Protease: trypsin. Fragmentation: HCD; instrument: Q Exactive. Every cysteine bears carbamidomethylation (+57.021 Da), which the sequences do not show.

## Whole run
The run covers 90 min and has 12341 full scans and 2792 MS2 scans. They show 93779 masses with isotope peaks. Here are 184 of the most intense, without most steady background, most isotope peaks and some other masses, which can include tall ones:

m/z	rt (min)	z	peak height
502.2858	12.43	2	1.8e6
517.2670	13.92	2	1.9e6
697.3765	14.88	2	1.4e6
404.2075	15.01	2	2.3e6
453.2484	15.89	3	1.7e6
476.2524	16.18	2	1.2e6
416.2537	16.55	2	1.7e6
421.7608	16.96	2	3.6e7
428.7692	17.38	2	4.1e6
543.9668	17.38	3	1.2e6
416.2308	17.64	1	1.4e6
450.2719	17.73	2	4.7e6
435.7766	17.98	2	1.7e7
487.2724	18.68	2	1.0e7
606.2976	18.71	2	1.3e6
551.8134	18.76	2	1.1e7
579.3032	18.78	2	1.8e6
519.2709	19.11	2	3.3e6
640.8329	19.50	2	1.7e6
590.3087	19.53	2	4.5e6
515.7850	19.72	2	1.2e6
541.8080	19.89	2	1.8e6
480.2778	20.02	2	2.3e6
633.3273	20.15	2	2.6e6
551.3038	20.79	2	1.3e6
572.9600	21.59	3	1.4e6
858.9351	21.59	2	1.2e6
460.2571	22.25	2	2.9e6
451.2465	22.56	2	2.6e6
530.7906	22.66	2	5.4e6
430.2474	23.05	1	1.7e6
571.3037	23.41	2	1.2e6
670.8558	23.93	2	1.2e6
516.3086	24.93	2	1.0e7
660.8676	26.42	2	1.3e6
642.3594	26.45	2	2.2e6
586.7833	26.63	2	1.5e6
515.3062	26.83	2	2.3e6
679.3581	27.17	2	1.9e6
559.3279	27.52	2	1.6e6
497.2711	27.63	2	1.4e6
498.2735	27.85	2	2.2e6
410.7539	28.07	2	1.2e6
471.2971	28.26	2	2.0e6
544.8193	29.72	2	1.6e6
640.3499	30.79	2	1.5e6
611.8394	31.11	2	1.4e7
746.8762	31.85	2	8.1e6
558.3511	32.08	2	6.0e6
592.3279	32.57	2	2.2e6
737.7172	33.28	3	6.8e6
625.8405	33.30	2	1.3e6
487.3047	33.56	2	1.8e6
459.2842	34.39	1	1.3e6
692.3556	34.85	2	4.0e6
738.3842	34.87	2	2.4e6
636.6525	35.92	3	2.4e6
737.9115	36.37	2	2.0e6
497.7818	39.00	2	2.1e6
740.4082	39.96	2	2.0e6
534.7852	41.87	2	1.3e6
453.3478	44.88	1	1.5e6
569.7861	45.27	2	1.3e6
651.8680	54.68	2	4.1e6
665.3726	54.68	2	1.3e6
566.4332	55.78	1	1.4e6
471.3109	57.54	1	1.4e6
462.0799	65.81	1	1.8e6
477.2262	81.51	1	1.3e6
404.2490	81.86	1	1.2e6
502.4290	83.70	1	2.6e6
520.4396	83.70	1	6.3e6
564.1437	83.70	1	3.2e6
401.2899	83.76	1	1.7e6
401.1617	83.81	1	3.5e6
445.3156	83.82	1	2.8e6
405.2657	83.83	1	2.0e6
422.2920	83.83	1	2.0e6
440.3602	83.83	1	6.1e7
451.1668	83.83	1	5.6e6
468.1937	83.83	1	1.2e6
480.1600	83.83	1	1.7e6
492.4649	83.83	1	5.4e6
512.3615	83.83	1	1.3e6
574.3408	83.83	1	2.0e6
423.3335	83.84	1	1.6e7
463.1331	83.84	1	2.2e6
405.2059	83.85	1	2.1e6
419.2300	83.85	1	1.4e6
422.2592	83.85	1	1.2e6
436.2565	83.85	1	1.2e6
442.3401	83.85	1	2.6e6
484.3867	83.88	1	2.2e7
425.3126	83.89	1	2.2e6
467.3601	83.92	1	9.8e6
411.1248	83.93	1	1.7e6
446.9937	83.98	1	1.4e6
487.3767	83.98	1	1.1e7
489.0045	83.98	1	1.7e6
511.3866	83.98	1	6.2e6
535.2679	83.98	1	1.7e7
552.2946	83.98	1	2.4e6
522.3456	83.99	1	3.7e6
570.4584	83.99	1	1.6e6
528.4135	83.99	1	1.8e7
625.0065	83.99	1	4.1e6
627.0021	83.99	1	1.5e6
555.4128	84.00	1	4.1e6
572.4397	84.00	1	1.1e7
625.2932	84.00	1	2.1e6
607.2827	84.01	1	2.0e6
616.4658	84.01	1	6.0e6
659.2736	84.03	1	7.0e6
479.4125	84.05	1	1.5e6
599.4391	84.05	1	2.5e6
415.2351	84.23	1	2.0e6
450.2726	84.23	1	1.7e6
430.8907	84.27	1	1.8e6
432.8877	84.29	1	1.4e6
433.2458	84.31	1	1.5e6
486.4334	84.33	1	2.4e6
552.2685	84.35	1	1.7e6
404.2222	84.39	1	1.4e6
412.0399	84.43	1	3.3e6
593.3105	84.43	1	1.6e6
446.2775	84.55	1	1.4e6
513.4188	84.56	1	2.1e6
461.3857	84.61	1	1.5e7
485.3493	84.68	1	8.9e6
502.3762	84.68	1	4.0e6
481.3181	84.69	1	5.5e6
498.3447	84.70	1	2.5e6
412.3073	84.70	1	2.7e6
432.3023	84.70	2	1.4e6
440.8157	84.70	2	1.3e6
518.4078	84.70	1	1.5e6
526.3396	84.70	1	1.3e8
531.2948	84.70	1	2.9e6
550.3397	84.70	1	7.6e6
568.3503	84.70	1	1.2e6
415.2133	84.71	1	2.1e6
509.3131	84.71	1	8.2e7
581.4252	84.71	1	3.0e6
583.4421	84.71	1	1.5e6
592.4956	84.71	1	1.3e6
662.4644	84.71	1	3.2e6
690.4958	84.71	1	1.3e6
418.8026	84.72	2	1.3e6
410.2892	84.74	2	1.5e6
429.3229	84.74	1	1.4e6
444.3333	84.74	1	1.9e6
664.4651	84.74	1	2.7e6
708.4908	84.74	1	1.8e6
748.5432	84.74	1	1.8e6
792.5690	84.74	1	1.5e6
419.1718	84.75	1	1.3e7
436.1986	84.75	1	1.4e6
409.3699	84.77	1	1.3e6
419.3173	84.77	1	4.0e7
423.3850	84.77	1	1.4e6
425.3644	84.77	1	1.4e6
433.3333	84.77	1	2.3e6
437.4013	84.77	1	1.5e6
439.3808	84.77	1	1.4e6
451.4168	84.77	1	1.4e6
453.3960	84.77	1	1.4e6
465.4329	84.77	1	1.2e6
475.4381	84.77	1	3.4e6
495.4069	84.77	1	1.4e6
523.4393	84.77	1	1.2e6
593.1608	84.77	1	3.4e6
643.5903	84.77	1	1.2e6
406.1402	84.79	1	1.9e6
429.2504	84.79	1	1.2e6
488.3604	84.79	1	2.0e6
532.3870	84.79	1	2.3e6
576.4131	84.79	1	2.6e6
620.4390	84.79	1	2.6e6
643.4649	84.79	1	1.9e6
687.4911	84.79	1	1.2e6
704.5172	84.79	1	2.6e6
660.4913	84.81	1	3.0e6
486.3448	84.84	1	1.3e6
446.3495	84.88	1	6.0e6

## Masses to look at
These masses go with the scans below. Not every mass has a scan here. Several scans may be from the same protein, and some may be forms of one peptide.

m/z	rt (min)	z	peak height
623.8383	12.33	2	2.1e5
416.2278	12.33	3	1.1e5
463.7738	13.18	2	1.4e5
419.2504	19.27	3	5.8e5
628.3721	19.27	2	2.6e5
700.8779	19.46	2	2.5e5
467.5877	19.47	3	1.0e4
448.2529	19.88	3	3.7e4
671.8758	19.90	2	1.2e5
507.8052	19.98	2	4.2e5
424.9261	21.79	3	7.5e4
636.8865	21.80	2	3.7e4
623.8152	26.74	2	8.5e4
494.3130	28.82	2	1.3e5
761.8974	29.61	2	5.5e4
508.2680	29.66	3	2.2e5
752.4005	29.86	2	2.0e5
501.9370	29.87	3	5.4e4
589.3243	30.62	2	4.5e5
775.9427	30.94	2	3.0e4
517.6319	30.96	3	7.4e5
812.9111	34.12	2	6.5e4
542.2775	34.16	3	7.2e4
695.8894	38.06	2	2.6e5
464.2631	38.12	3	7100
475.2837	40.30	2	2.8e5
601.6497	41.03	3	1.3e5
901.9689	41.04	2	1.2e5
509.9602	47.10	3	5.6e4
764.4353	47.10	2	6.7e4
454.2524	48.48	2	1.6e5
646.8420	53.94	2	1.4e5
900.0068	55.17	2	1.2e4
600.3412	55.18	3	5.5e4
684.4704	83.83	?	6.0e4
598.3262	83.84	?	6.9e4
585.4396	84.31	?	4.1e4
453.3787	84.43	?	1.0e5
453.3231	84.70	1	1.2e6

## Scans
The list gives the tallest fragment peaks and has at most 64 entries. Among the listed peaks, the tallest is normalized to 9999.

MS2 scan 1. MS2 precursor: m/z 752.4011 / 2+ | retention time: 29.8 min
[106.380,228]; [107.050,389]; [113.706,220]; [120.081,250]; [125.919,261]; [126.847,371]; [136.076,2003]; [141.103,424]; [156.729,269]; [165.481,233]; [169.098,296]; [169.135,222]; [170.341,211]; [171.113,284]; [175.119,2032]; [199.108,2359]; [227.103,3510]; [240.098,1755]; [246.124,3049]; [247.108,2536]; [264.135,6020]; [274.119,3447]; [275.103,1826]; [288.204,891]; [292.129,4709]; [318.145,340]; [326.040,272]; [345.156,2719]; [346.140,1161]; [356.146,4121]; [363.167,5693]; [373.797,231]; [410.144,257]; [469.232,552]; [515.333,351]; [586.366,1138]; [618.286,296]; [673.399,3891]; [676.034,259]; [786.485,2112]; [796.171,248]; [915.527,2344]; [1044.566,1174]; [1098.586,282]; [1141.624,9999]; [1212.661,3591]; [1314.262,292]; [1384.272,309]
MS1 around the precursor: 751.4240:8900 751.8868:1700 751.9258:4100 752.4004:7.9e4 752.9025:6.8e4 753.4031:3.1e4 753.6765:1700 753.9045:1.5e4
What each peak is: 175.119 (y(1)); 288.204 (y(2)); 515.333 (y(4)); 586.366 (y(5)); 673.399 (y(6)); 786.485 (y(7)); 915.527 (y(8)); 1044.566 (y(9)); 1141.624 (y(10)); 1212.661 (y(11)); 292.129 (b(2)); 363.167 (b(3)); 274.119 (b(2)-H2O); 275.103 (b(2)-NH3); 345.156 (b(3)-H2O); 346.140 (b(3)-NH3); 264.135 (a(2)); 141.103 (int. AP-CO); 169.098 (int. AP); 199.108 (int. PE-CO); 227.103 (int. PE); 356.146 (int. PEE); 469.232 (int. PEEI); 136.076 (Imm-Y)
Rank 1: QYAPEEISAQVLR (near certain)

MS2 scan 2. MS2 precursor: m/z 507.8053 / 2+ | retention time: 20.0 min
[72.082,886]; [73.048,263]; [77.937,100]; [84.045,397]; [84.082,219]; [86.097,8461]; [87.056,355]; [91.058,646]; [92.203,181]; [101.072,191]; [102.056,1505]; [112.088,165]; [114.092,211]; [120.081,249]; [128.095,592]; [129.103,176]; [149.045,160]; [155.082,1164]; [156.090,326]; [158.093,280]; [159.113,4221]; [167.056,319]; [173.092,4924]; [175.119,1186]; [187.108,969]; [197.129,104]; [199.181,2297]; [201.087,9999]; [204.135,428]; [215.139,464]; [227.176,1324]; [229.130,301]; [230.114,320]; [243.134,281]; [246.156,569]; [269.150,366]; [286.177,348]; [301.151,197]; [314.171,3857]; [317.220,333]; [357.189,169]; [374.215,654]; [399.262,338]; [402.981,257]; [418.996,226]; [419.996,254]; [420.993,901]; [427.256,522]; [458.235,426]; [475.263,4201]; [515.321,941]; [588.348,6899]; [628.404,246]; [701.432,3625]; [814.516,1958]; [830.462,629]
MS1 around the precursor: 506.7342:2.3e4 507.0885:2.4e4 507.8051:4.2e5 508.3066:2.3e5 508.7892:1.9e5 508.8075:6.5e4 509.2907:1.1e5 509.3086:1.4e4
What each peak is: 175.119 (y(1)); 246.156 (y(2)); 374.215 (y(3)); 475.263 (y(4)); 588.348 (y(5)); 701.432 (y(6)); 814.516 (y(7)); 201.087 (b(2)); 314.171 (b(3)); 427.256 (b(4)); 158.093 (y(1)-NH3); 229.130 (y(2)-NH3); 357.189 (y(3)-NH3); 458.235 (y(4)-NH3); 173.092 (a(2)); 286.177 (a(3)); 399.262 (a(4)); 197.129 (int. IT-H2O); 199.181 (int. LL-CO); 215.139 (int. IT); 227.176 (int. LL); 230.114 (int. TQ); 243.134 (int. EL); 301.151 (int. TQA); 84.045 (Imm-E-H2O); 86.097 (Imm-L/I); 101.072 (Imm-Q); 102.056 (Imm-E); 112.088 (Imm-R-NH3)
Rank 1: AELLITQAR (near certain)

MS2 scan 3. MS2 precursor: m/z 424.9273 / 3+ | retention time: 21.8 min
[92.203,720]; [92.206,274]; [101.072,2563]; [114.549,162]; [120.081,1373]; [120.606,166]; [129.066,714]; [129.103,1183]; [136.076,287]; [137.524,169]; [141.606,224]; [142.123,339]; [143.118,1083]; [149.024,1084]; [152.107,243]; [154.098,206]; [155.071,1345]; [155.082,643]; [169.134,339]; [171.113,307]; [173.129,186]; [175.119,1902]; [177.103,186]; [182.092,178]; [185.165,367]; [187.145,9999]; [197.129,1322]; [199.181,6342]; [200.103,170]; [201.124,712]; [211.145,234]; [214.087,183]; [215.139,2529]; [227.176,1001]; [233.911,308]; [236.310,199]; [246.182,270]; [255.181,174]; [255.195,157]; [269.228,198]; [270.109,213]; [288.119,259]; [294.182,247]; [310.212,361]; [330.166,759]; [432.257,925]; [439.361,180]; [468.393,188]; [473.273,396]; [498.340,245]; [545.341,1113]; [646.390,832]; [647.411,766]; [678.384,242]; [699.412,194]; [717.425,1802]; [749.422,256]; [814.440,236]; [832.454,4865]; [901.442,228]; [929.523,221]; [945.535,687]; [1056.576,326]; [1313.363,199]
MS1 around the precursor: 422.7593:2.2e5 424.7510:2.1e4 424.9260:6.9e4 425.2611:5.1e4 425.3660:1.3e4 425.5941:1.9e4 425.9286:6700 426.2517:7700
What each peak is: 175.119 (y(1)); 432.257 (y(3)); 545.341 (y(4)); 646.390 (y(5)); 717.425 (y(6)); 832.454 (y(7)); 945.535 (y(8)); 473.273 (y(8)++); 227.176 (b(2)); 699.412 (y(6)-H2O); 814.440 (y(7)-H2O); 310.212 (b(3)-H2O); 199.181 (a(2)); 270.109 (int. DAT-H2O); 288.119 (int. DAT); 330.166 (int. TLD)
Rank 1: ILTLDATLKER (near certain)

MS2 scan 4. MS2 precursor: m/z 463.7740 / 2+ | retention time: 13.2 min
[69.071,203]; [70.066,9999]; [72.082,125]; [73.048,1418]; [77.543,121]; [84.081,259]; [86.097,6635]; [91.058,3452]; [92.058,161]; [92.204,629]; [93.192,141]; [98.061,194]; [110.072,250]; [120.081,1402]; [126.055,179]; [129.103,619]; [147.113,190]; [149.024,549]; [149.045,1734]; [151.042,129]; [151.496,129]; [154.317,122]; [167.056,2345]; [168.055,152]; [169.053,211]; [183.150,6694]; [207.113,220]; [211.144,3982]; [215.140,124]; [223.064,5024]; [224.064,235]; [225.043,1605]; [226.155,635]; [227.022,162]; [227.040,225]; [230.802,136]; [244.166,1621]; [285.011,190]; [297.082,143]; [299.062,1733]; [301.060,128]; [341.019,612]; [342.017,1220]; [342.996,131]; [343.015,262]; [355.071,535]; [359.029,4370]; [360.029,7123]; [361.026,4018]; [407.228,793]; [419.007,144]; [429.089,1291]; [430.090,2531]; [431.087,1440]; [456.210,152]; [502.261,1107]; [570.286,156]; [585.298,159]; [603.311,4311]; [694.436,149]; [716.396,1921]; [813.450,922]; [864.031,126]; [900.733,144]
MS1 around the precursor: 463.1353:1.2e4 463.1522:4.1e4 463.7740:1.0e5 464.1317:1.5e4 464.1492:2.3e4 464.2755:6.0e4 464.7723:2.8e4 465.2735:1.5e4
What each peak is: 147.113 (y(1)); 244.166 (y(2)); 502.261 (y(5)); 603.311 (y(6)); 716.396 (y(7)); 813.450 (y(8)); 407.228 (y(8)++); 211.144 (b(2)); 129.103 (y(1)-H2O); 226.155 (y(2)-H2O); 585.298 (y(6)-H2O); 183.150 (a(2)); 215.140 (int. LT); 570.286 (int. PLTGSN); 70.066 (Imm-P); 84.081 (Imm-K-NH3); 86.097 (Imm-L/I)
Rank 1: IPLTGSNPK (near certain)

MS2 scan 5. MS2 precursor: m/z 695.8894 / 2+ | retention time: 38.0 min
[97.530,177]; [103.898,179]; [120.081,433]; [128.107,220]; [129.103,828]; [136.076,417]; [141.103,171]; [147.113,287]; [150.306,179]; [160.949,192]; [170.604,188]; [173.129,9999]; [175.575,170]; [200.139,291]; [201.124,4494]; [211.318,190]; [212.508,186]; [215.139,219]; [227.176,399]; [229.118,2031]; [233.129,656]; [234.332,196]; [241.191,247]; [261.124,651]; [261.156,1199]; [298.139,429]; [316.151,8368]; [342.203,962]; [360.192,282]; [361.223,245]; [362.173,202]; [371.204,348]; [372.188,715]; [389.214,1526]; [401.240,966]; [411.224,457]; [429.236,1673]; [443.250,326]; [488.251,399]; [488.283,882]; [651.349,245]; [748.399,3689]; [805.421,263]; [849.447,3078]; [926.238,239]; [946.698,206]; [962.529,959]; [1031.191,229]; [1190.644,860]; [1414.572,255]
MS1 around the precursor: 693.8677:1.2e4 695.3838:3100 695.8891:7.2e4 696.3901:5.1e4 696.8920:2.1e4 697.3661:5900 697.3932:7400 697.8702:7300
What each peak is: 147.113 (y(1)); 261.156 (y(3)); 389.214 (y(4)); 488.283 (y(5)); 651.349 (y(6)); 748.399 (y(7)); 849.447 (y(8)); 962.529 (y(9)); 1190.644 (y(11)); 201.124 (b(2)); 316.151 (b(3)); 429.236 (b(4)); 129.103 (y(1)-H2O); 371.204 (y(4)-H2O); 372.188 (y(4)-NH3); 298.139 (b(3)-H2O); 411.224 (b(4)-H2O); 173.129 (a(2)); 401.240 (a(4)); 215.139 (int. LT); 227.176 (int. LL); 229.118 (int. ID); 233.129 (int. PY-CO); 261.124 (int. PY); 342.203 (int. IDL); 360.192 (int. PYV); 362.173 (int. TPY); 443.250 (int. DLLT); 488.251 (int. PYVQ); 136.076 (Imm-Y)
Rank 1: SIDLLTPYVQGGK (near certain)

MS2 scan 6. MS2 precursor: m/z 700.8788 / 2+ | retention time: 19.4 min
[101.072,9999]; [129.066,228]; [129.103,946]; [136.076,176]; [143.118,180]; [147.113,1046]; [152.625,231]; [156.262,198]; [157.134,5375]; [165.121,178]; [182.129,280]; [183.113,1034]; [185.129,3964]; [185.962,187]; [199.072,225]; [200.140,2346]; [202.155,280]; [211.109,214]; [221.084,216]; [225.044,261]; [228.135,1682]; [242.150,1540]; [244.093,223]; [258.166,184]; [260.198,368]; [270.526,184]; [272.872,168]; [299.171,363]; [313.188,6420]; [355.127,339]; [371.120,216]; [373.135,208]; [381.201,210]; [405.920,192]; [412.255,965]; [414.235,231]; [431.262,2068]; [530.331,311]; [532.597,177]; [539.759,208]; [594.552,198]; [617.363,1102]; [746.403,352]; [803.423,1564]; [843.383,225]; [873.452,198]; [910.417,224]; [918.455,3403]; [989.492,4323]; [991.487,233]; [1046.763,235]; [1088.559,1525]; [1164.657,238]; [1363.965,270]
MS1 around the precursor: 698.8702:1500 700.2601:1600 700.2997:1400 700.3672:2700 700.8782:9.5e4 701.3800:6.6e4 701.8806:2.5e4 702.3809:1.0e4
What each peak is: 147.113 (y(1)); 260.198 (y(2)); 431.262 (y(4)); 530.331 (y(5)); 617.363 (y(6)); 746.403 (y(7)); 803.423 (y(8)); 918.455 (y(9)); 989.492 (y(10)); 1088.559 (y(11)); 185.129 (b(2)); 313.188 (b(3)); 412.255 (b(4)); 129.103 (y(1)-H2O); 414.235 (y(4)-NH3); 157.134 (a(2)); 200.140 (int. QV-CO); 228.135 (int. QV); 242.150 (int. LQ); 244.093 (int. AN[Deamidated]G); 299.171 (int. QVA); 373.135 (int. AN[Deamidated]GE); 101.072 (Imm-Q)
Rank 1: ALQVAN[Deamidated]GESVGNIK (near certain)

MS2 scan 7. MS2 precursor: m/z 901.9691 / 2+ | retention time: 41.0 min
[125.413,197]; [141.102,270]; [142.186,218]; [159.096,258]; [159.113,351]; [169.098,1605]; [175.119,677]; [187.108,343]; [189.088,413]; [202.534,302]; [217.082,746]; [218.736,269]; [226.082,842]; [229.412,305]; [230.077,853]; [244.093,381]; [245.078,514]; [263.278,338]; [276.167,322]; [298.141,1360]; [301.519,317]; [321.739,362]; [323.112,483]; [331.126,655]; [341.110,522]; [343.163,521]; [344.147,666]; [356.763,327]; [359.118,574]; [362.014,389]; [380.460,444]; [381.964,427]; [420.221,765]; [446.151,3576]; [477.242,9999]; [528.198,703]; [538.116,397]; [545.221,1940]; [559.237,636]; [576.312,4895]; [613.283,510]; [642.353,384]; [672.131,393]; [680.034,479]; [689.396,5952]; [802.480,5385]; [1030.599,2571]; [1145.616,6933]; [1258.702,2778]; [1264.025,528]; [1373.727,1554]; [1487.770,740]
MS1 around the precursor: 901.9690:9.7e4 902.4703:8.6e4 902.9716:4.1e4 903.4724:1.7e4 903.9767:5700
What each peak is: 175.119 (y(1)); 276.167 (y(2)); 420.221 (y(4)); 477.242 (y(5)); 576.312 (y(6)); 689.396 (y(7)); 802.480 (y(8)); 1030.599 (y(10)); 1145.616 (y(11)); 1258.702 (y(12)); 1373.727 (y(13)); 1487.770 (y(14)); 187.108 (b(2)); 545.221 (b(5)); 169.098 (b(2)-H2O); 298.141 (b(3)-H2O); 528.198 (b(5)-NH3); 159.113 (a(2)); 189.088 (int. ST); 217.082 (int. SE); 226.082 (int. EN-H2O); 230.077 (int. ND); 244.093 (int. EN); 245.078 (int. DE); 331.126 (int. SEN); 341.110 (int. END-H2O); 343.163 (int. NDI); 344.147 (int. DID); 359.118 (int. END); 446.151 (int. SEND)
Rank 1: VSENDIDEVILVGGSTR (near certain)

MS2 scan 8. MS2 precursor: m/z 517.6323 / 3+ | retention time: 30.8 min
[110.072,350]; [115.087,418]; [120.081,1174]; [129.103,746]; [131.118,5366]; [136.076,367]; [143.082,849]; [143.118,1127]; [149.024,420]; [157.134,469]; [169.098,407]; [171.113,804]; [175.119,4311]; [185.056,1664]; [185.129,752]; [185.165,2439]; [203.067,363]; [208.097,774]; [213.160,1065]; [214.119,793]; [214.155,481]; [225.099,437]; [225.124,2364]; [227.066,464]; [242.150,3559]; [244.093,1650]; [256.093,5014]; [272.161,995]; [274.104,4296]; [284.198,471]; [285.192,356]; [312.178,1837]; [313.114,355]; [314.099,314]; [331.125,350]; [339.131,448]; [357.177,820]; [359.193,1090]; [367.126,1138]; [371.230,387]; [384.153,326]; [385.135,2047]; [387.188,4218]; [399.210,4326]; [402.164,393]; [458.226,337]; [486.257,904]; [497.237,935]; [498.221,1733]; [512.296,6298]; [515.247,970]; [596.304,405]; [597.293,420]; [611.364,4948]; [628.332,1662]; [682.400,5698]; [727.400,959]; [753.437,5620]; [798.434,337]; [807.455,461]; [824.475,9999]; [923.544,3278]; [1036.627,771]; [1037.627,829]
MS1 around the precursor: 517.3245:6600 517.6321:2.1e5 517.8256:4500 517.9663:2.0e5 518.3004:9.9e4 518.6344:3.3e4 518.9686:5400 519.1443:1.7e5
What each peak is: 175.119 (y(1)); 312.178 (y(2)); 399.210 (y(3)); 512.296 (y(4)); 611.364 (y(5)); 682.400 (y(6)); 753.437 (y(7)); 824.475 (y(8)); 923.544 (y(9)); 1036.627 (y(10)); 242.150 (b(2)); 357.177 (b(3)); 515.247 (b(5)); 628.332 (b(6)); 727.400 (b(7)); 798.434 (b(8)); 807.455 (y(8)-NH3); 225.124 (b(2)-NH3); 497.237 (b(5)-H2O); 498.221 (b(5)-NH3); 214.155 (a(2)); 115.087 (int. AA-CO); 143.082 (int. AA); 143.118 (int. VA-CO); 157.134 (int. AL-CO); 171.113 (int. VA); 185.056 (int. DS-H2O); 185.129 (int. AL); 185.165 (int. LV-CO); 203.067 (int. DS); 213.160 (int. LV); 214.119 (int. AAA); 225.099 (int. SH); 244.093 (int. QD); 256.093 (int. DSA-H2O); 272.161 (int. SAL); 274.104 (int. DSA); 284.198 (int. ALV); 313.114 (int. QDS-H2O); 331.125 (int. QDS); 371.230 (int. SALV); 387.188 (int. DSAL); 402.164 (int. QDSA); 110.072 (Imm-H); 1037.627 (y(10) isotope)
Rank 1: IQDSALVAAAVLSHR (near certain)

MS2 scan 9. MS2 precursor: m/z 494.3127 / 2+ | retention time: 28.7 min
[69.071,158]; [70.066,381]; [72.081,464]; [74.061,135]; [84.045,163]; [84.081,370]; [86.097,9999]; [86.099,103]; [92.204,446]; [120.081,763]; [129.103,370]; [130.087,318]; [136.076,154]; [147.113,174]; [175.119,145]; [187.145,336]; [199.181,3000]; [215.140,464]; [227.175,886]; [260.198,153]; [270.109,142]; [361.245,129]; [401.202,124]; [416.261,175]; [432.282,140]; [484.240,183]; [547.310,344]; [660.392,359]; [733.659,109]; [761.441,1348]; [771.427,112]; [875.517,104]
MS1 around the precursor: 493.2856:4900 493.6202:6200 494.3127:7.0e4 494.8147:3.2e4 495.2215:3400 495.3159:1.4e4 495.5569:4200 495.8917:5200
Compared with scan 3, the neutral mass is about 285.15 Da lighter. Shared peaks include scan 3's b(2). Moved by the same mass: scan 3's y(3) to 147.113 (y(1) here), y(4) to 260.198 (y(2) here), y(5) to 361.245 (y(3) here), y(6) to 432.282 (y(4) here), y(7) to 547.310 (y(5) here).
What each peak is: 147.113 (y(1)); 260.198 (y(2)); 361.245 (y(3)); 432.282 (y(4)); 547.310 (y(5)); 660.392 (y(6)); 761.441 (y(7)); 227.175 (b(2)); 129.103 (y(1)-H2O); 130.087 (y(1)-NH3); 199.181 (a(2)); 187.145 (int. LT-CO); 215.140 (int. LT); 401.202 (int. TLDA); 74.061 (Imm-T); 84.081 (Imm-K-NH3); 86.097 (Imm-L/I)
Rank 1: ILTLDATLK (near certain)

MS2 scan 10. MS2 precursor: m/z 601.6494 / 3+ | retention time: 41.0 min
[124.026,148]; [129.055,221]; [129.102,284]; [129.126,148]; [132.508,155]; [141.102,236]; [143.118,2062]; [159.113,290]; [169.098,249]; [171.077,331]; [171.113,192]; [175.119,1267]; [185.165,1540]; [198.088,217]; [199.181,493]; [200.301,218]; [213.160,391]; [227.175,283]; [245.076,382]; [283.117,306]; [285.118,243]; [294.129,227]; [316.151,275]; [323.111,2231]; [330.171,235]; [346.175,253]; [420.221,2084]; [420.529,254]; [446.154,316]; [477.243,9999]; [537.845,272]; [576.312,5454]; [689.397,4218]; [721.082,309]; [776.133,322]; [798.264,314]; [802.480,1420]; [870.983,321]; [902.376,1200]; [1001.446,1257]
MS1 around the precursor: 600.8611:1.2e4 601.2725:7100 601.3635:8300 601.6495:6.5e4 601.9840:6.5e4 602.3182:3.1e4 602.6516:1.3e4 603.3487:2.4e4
Same neutral mass as scan 7, at another charge and at about the same time. The peaks in common include that scan's y(1), y(4), y(5), y(6), y(7) and y(8).
What each peak is: 175.119 (y(1)); 420.221 (y(4)); 477.243 (y(5)); 576.312 (y(6)); 689.397 (y(7)); 802.480 (y(8)); 316.151 (b(3)); 902.376 (b(8)); 1001.446 (b(9)); 346.175 (y(3)-NH3); 169.098 (b(2)-H2O); 159.113 (a(2)); 185.165 (int. VI-CO); 199.181 (int. IL-CO); 213.160 (int. VI); 227.175 (int. IL); 245.076 (int. DE); 446.154 (int. SEND)
Rank 1: VSENDIDEVILVGGSTR (near certain)

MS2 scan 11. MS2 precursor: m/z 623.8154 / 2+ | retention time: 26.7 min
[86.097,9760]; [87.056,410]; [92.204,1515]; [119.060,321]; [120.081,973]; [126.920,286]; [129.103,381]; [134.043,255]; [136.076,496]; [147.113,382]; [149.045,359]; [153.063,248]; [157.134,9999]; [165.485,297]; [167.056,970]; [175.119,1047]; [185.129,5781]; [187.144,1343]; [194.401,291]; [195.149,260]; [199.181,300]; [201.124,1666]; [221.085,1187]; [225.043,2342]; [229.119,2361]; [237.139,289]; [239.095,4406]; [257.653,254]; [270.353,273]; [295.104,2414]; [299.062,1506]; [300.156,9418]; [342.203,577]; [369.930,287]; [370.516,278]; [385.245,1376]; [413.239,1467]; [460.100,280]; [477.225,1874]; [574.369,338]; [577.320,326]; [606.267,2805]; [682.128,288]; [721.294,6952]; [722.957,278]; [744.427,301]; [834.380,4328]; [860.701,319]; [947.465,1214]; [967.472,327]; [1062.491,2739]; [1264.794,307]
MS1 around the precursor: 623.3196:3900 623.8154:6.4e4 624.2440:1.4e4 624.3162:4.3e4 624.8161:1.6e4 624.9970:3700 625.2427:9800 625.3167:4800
What each peak is: 175.119 (y(1)); 477.225 (y(4)); 606.267 (y(5)); 721.294 (y(6)); 834.380 (y(7)); 947.465 (y(8)); 1062.491 (y(9)); 185.129 (b(2)); 300.156 (b(3)); 413.239 (b(4)); 157.134 (a(2)); 385.245 (a(4)); 201.124 (int. ID-CO); 229.119 (int. ID); 342.203 (int. IDL); 86.097 (Imm-L/I)
Rank 1: AIDLIDEACAR (near certain)

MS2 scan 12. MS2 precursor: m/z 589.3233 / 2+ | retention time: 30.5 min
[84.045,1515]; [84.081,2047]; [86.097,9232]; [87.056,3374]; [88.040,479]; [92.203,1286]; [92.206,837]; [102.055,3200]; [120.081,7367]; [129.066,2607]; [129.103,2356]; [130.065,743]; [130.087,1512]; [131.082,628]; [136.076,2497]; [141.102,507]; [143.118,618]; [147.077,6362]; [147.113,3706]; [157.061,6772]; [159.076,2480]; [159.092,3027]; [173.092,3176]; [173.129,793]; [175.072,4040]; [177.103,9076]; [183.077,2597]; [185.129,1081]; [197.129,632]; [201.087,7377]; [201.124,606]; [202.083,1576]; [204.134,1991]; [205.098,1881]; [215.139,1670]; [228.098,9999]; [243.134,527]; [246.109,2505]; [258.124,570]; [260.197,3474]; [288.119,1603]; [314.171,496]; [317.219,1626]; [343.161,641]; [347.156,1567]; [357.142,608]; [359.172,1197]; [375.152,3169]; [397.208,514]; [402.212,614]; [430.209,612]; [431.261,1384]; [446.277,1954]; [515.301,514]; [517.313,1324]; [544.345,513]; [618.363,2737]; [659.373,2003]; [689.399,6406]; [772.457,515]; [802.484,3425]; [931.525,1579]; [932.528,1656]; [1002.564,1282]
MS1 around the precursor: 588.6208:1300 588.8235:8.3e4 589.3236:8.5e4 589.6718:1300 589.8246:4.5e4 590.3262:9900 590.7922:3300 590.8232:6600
What each peak is: 147.113 (y(1)); 260.197 (y(2)); 446.277 (y(3)); 517.313 (y(4)); 618.363 (y(5)); 689.399 (y(6)); 802.484 (y(7)); 931.525 (y(8)); 1002.564 (y(9)); 175.072 (b(2)); 246.109 (b(3)); 375.152 (b(4)); 129.103 (y(1)-H2O); 130.087 (y(1)-NH3); 157.061 (b(2)-H2O); 228.098 (b(3)-H2O); 357.142 (b(4)-H2O); 147.077 (a(2)); 347.156 (a(4)); 131.082 (int. SA-CO); 159.076 (int. SA); 173.092 (int. AT); 183.077 (int. AE-H2O); 185.129 (int. IA); 201.087 (int. AE); 215.139 (int. EI-CO); 243.134 (int. EI); 258.124 (int. AW); 288.119 (int. SAE); 314.171 (int. AEI); 359.172 (int. TAW); 430.209 (int. ATAW); 84.045 (Imm-E-H2O); 84.081 (Imm-K-NH3); 86.097 (Imm-L/I); 102.055 (Imm-E); 159.092 (Imm-W); 932.528 (y(8) isotope)
Rank 1: SSAEIATAWLK as its M+1 isotope (near certain)

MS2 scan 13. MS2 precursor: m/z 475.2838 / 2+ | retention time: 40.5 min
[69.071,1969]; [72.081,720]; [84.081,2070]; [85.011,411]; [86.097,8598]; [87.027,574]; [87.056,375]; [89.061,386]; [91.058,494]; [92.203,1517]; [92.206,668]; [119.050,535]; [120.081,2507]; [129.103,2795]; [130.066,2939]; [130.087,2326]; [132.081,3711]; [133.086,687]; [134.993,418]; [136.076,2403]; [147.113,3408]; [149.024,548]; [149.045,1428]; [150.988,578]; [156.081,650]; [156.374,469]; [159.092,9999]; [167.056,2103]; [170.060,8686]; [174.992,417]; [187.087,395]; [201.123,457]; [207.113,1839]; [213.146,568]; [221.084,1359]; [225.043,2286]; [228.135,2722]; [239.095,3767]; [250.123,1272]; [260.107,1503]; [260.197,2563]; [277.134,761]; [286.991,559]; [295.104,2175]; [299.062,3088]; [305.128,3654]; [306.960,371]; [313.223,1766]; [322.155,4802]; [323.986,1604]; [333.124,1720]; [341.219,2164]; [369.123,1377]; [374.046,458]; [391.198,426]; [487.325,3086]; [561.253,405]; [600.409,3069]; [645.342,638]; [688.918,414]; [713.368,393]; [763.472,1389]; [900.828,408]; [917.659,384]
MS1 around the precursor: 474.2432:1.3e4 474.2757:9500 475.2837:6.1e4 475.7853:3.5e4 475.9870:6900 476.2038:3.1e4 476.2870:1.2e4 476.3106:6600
What each peak is: 147.113 (y(1)); 260.197 (y(2)); 487.325 (y(5)); 600.409 (y(6)); 763.472 (y(7)); 129.103 (y(1)-H2O); 130.087 (y(1)-NH3); 322.155 (a(2)); 228.135 (int. IGG); 341.219 (int. IGGL); 391.198 (int. YIGG); 84.081 (Imm-K-NH3); 86.097 (Imm-L/I); 136.076 (Imm-Y); 159.092 (Imm-W)
Rank 1: WYIGGLLK (near certain)

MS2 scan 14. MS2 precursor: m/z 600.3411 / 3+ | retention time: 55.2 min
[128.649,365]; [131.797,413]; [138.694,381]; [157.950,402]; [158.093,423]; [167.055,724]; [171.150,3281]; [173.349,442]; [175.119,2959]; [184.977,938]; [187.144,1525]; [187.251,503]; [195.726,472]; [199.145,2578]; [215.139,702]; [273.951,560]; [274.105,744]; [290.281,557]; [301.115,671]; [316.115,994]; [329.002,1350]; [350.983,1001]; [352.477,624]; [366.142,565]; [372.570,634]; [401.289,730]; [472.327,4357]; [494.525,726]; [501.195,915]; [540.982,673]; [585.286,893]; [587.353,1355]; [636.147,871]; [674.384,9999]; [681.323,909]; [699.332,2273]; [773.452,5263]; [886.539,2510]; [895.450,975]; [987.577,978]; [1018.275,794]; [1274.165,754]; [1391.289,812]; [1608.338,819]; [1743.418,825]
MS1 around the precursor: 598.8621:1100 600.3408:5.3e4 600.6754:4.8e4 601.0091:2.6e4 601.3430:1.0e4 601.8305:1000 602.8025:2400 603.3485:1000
What each peak is: 175.119 (y(1)); 401.289 (y(3)); 472.327 (y(4)); 587.353 (y(5)); 674.384 (y(6)); 773.452 (y(7)); 886.539 (y(8)); 987.577 (y(9)); 199.145 (b(2)); 699.332 (b(7)); 158.093 (y(1)-NH3); 681.323 (b(7)-H2O); 895.450 (b(9)-H2O); 171.150 (a(2)); 187.144 (int. IT-CO); 215.139 (int. IT); 274.105 (int. SDA); 301.115 (int. GQD); 316.115 (int. DEA)
Rank 1: VVGQDEAITLVSDAIIR (near certain)

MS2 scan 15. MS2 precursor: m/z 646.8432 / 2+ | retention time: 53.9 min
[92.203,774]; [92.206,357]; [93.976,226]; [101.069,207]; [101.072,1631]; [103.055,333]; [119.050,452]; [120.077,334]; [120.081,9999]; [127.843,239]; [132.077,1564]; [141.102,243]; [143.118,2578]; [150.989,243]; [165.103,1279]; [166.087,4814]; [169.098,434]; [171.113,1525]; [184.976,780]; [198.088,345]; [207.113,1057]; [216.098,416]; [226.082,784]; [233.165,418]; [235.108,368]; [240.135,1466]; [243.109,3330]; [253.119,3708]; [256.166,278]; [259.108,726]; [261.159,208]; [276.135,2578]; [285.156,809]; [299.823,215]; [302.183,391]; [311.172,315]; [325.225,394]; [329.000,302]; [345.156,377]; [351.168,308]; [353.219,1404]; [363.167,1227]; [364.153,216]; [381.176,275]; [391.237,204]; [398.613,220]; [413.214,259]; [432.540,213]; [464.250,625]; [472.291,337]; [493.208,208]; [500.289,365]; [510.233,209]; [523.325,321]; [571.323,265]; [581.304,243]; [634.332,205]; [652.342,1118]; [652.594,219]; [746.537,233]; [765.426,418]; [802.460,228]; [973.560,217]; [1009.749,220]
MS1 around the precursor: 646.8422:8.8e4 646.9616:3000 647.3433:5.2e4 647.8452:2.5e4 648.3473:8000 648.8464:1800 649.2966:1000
What each peak is: 166.087 (y(1)); 253.119 (y(2)); 381.176 (y(3)); 171.113 (b(2)); 285.156 (b(3)); 413.214 (b(4)); 581.304 (b(6)); 652.342 (b(7)); 765.426 (b(8)); 235.108 (y(2)-H2O); 363.167 (y(3)-H2O); 364.153 (y(3)-NH3); 510.233 (y(4)-H2O); 634.332 (b(7)-H2O); 143.118 (a(2)); 141.102 (int. PA-CO); 169.098 (int. PA); 198.088 (int. QS-H2O); 216.098 (int. QS); 233.165 (int. IF-CO); 240.135 (int. PAA); 243.109 (int. NQ); 256.166 (int. AAI); 261.159 (int. IF); 276.135 (int. FQ); 353.219 (int. PAAI); 500.289 (int. PAAIF); 101.072 (Imm-Q); 120.081 (Imm-F)
Rank 1: AVNQPAAIFQSF (near certain)

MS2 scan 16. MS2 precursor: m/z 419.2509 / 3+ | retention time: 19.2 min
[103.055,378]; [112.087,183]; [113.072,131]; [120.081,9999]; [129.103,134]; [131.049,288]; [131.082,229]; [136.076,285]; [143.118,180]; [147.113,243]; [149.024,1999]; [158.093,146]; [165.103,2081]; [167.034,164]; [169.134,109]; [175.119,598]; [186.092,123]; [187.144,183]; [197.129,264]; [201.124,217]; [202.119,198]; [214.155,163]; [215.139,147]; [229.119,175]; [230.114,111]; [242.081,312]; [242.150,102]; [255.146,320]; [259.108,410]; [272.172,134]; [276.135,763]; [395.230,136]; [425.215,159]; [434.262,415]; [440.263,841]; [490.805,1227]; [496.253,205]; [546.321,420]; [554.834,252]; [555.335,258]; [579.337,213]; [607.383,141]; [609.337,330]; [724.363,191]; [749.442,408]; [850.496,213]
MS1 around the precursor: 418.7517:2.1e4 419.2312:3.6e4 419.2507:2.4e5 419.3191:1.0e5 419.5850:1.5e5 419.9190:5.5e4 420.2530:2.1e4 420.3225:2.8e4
What each peak is: 175.119 (y(1)); 272.172 (y(2)); 440.263 (y(4)); 434.262 (y(8)++); 490.805 (y(9)++); 554.834 (y(10)++); 276.135 (b(2)); 158.093 (y(1)-NH3); 255.146 (y(2)-NH3); 579.337 (y(5)-NH3); 749.442 (y(7)-NH3); 850.496 (y(8)-NH3); 546.321 (y(10)-NH3++); 259.108 (b(2)-NH3); 187.144 (int. LT-CO); 197.129 (int. LT-H2O); 214.155 (int. QL-CO); 215.139 (int. LT); 242.150 (int. QL); 112.087 (Imm-R-NH3); 120.081 (Imm-F); 555.335 (y(10)++ isotope)
Rank 1: FQLTGIRPAPR (near certain)

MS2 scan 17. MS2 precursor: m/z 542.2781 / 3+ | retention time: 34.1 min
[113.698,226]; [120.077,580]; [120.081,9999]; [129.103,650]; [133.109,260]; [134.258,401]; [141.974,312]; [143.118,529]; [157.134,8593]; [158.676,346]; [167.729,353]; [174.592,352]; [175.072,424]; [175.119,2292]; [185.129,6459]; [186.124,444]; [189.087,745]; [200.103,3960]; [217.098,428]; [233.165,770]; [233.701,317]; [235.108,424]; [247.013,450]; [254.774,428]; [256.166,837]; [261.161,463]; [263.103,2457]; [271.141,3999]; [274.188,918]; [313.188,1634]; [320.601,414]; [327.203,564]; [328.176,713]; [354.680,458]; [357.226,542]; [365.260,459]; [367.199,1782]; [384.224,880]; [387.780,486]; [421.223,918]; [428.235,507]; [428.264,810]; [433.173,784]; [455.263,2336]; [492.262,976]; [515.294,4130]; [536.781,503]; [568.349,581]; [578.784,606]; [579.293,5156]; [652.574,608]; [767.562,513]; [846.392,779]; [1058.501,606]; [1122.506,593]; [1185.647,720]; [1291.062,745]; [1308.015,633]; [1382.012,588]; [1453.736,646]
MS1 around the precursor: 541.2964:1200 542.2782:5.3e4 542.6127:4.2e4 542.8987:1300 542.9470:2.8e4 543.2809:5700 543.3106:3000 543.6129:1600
What each peak is: 175.119 (y(1)); 274.188 (y(2)); 421.223 (y(3)); 492.262 (y(4)); 579.293 (y(5)); 185.129 (b(2)); 256.166 (b(3)); 384.224 (b(4)); 455.263 (b(5)); 568.349 (b(6)); 357.226 (y(3)-CH4SO); 428.264 (y(4)-CH4SO); 515.294 (y(5)-CH4SO); 846.392 (y(8)-CH4SO); 367.199 (b(4)-NH3); 157.134 (a(2)); 200.103 (int. AQ); 233.165 (int. LF-CO); 235.108 (int. FD-CO); 261.161 (int. LF); 263.103 (int. FD); 271.141 (int. AQA); 313.188 (int. LAQ); 120.081 (Imm-F)
Rank 1: ALAQALFDSESAM[Oxidation]VR (near certain)

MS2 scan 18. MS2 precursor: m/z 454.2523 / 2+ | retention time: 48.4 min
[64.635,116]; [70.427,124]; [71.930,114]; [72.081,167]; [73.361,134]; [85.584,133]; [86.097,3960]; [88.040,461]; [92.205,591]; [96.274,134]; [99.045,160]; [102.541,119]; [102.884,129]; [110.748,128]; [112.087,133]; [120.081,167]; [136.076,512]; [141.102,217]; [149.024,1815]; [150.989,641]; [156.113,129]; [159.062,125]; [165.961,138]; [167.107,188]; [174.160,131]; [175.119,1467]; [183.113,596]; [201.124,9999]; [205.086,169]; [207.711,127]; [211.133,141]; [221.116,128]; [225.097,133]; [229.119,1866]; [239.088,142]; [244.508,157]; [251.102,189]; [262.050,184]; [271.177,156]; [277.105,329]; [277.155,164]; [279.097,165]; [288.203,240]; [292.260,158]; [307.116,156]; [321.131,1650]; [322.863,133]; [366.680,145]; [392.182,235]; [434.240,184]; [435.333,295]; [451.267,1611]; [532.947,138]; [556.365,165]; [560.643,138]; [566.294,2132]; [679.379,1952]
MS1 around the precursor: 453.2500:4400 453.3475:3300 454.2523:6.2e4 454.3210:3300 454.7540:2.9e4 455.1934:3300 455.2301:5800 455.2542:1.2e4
What each peak is: 175.119 (y(1)); 288.203 (y(2)); 451.267 (y(3)); 566.294 (y(4)); 679.379 (y(5)); 229.119 (b(2)); 271.177 (y(2)-NH3); 434.240 (y(3)-NH3); 88.040 (a(1)); 201.124 (a(2)); 251.102 (int. DY-CO); 277.155 (int. YL); 279.097 (int. DY); 392.182 (int. LDY); 86.097 (Imm-L/I); 112.087 (Imm-R-NH3); 136.076 (Imm-Y)
Rank 1: DLLDYLR (very likely)

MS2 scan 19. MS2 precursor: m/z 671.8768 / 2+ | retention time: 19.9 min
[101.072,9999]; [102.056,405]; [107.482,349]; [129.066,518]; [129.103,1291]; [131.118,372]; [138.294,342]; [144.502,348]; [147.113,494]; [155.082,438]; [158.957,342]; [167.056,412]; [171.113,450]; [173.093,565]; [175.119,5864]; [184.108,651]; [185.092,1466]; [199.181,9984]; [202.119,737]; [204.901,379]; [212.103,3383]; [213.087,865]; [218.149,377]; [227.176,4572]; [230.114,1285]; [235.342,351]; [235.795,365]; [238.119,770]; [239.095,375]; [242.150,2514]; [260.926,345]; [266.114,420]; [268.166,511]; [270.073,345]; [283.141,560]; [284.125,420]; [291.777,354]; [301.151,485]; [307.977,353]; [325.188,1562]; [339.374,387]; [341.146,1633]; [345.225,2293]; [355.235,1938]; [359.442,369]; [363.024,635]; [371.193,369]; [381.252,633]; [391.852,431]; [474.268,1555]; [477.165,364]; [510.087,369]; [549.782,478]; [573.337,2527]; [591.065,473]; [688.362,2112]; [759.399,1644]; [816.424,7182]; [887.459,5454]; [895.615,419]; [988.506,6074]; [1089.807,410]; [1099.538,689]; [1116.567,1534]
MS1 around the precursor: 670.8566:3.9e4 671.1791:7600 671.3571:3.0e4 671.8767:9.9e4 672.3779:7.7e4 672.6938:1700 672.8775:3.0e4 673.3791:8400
What each peak is: 175.119 (y(1)); 345.225 (y(3)); 474.268 (y(4)); 573.337 (y(5)); 688.362 (y(6)); 759.399 (y(7)); 816.424 (y(8)); 887.459 (y(9)); 988.506 (y(10)); 1116.567 (y(11)); 227.176 (b(2)); 355.235 (b(3)); 1099.538 (y(11)-NH3); 549.782 (y(11)-H2O++); 199.181 (a(2)); 129.066 (int. AG); 155.082 (int. TA-H2O); 171.113 (int. AV); 173.093 (int. TA); 202.119 (int. QT-CO); 212.103 (int. QT-H2O); 230.114 (int. QT); 242.150 (int. LQ); 283.141 (int. QTA-H2O); 301.151 (int. QTA); 101.072 (Imm-Q); 102.056 (Imm-E)
Rank 1: LLQTAGADVEAVR (near certain)

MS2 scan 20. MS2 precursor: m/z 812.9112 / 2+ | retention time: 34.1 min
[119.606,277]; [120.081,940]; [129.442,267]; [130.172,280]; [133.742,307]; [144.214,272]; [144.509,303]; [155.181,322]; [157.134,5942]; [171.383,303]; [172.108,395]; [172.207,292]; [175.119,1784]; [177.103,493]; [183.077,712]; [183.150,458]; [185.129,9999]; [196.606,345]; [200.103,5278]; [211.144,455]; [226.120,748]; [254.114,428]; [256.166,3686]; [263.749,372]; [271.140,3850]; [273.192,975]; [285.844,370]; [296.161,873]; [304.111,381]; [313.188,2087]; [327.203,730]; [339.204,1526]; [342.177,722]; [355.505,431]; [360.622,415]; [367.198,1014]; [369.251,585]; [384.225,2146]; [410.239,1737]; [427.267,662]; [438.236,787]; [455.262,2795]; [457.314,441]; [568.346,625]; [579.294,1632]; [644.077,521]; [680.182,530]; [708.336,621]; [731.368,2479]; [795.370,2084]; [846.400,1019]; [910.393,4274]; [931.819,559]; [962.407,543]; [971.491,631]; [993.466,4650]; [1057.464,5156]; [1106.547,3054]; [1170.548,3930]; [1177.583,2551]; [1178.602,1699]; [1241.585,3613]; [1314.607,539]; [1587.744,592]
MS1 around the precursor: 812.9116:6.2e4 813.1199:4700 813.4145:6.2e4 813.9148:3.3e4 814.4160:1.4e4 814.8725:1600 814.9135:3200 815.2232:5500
The same neutral mass as scan 17, at another charge and at about the same time. Recurring here: scan 17's b(2), b(3), b(4), b(5), b(6), y(1) and y(5).
What each peak is: 175.119 (y(1)); 579.294 (y(5)); 708.336 (y(6)); 795.370 (y(7)); 910.393 (y(8)); 1057.464 (y(9)); 1170.548 (y(10)); 1241.585 (y(11)); 185.129 (b(2)); 256.166 (b(3)); 384.225 (b(4)); 455.262 (b(5)); 568.346 (b(6)); 731.368 (y(7)-CH4SO); 846.400 (y(8)-CH4SO); 993.466 (y(9)-CH4SO); 1106.547 (y(10)-CH4SO); 1177.583 (y(11)-CH4SO); 367.198 (b(4)-NH3); 438.236 (b(5)-NH3); 157.134 (a(2)); 427.267 (a(5)); 172.108 (int. AQ-CO); 200.103 (int. AQ); 271.140 (int. AQA); 313.188 (int. LAQ); 120.081 (Imm-F)
Rank 1: ALAQALFDSESAM[Oxidation]VR (near certain)

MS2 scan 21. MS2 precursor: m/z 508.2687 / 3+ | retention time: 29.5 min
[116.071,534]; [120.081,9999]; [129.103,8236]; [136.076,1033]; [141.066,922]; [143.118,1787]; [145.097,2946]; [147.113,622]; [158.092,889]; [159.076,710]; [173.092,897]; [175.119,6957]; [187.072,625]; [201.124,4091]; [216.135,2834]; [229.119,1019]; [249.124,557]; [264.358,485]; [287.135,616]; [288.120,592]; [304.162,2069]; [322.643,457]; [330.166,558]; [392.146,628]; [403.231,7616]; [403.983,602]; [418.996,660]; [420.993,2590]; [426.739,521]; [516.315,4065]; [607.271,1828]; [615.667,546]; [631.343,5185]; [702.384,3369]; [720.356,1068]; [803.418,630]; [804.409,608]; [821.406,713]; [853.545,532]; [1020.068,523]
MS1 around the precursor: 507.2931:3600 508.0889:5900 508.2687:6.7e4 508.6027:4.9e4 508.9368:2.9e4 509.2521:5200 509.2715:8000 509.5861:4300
What each peak is: 175.119 (y(1)); 304.162 (y(2)); 403.231 (y(3)); 516.315 (y(4)); 631.343 (y(5)); 702.384 (y(6)); 216.135 (b(2)); 607.271 (b(5)); 720.356 (b(6)); 821.406 (b(7)); 158.092 (y(1)-NH3); 287.135 (y(2)-NH3); 145.097 (int. TA-CO); 159.076 (int. AD-CO); 173.092 (int. TA); 187.072 (int. AD); 201.124 (int. DL-CO); 229.119 (int. DL); 288.120 (int. TAD); 330.166 (int. DLT); 392.146 (int. FED); 120.081 (Imm-F)
Rank 1: SKFEDLTADLVER (near certain)

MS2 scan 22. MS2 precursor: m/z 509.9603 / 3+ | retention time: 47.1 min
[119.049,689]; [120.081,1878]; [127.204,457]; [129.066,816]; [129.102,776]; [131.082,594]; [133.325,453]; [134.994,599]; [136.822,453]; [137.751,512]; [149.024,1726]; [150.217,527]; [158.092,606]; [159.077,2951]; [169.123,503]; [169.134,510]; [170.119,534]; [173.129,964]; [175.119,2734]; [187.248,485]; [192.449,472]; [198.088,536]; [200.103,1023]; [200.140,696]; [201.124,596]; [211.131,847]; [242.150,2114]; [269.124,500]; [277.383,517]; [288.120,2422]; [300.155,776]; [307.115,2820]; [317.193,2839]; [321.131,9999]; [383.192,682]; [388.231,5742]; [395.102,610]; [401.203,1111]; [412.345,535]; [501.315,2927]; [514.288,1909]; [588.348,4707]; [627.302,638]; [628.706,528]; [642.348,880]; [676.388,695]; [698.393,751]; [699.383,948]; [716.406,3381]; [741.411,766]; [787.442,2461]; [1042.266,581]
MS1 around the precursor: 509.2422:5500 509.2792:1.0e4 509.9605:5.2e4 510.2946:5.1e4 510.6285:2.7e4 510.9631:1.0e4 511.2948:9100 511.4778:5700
What each peak is: 175.119 (y(1)); 317.193 (y(3)); 388.231 (y(4)); 501.315 (y(5)); 588.348 (y(6)); 716.406 (y(7)); 787.442 (y(8)); 159.077 (b(2)); 288.120 (b(3)); 401.203 (b(4)); 514.288 (b(5)); 642.348 (b(6)); 741.411 (b(7)); 158.092 (y(1)-NH3); 698.393 (y(7)-H2O); 699.383 (y(7)-NH3); 676.388 (y(13)-H2O++); 383.192 (b(4)-H2O); 131.082 (a(2)); 173.129 (int. SL-CO); 200.103 (int. AQ); 201.124 (int. SL); 242.150 (int. LQ); 300.155 (int. GEL)
Rank 1: TGELLQVAQSLAAAR (near certain)

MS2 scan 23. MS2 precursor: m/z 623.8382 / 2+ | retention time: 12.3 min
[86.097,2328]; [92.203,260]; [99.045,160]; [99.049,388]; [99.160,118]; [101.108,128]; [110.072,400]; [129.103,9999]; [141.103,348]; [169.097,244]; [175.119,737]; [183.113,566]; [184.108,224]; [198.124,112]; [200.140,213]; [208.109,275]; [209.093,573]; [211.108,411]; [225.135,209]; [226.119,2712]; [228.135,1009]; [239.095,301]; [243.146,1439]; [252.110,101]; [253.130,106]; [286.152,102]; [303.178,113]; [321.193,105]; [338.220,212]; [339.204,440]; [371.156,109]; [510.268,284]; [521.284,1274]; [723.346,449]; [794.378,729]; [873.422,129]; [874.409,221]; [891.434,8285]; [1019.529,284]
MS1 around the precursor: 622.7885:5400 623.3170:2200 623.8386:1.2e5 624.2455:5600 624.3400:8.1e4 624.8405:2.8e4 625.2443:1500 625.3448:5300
What each peak is: 175.119 (y(1)); 303.178 (y(2)); 521.284 (y(4)); 723.346 (y(6)); 794.378 (y(7)); 891.434 (y(8)); 1019.529 (y(9)); 510.268 (y(9)++); 228.135 (b(2)); 286.152 (y(2)-NH3); 873.422 (y(8)-H2O); 874.409 (y(8)-NH3); 211.108 (b(2)-NH3); 338.220 (b(3)-H2O); 339.204 (b(3)-NH3); 200.140 (a(2)); 141.103 (int. PA-CO); 169.097 (int. PA); 243.146 (int. NK); 371.156 (int. PASD); 86.097 (Imm-L/I); 101.108 (Imm-K)
Rank 1: LNKPASDFAQR (near certain)

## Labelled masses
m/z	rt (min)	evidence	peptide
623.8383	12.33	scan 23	LNKPASDFAQR
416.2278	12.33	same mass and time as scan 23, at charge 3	LNKPASDFAQR
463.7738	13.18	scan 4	IPLTGSNPK
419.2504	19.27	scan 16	FQLTGIRPAPR
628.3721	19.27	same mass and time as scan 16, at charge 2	FQLTGIRPAPR
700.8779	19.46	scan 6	ALQVAN[Deamidated]GESVGNIK
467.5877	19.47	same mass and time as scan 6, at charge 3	ALQVAN[Deamidated]GESVGNIK
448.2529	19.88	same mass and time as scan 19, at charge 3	LLQTAGADVEAVR
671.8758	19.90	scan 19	LLQTAGADVEAVR
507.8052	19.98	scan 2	AELLITQAR
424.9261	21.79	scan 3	ILTLDATLKER
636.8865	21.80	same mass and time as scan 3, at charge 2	ILTLDATLKER
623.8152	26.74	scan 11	AIDLIDEACAR
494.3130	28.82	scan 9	ILTLDATLK
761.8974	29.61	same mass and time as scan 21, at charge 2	SKFEDLTADLVER
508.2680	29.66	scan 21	SKFEDLTADLVER
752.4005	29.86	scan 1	QYAPEEISAQVLR
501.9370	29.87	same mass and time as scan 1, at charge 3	QYAPEEISAQVLR
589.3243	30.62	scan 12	SSAEIATAWLK as its M+1 isotope
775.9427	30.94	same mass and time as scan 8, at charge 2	IQDSALVAAAVLSHR
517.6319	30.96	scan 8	IQDSALVAAAVLSHR
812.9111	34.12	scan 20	ALAQALFDSESAM[Oxidation]VR
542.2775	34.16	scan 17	ALAQALFDSESAM[Oxidation]VR
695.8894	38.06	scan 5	SIDLLTPYVQGGK
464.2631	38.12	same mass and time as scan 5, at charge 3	SIDLLTPYVQGGK
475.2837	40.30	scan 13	WYIGGLLK
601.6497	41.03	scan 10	VSENDIDEVILVGGSTR
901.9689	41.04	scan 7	VSENDIDEVILVGGSTR
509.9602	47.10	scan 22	TGELLQVAQSLAAAR
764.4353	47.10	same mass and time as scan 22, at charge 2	TGELLQVAQSLAAAR
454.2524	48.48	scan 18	DLLDYLR
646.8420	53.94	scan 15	AVNQPAAIFQSF
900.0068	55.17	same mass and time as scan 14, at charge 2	VVGQDEAITLVSDAIIR
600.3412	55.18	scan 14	VVGQDEAITLVSDAIIR
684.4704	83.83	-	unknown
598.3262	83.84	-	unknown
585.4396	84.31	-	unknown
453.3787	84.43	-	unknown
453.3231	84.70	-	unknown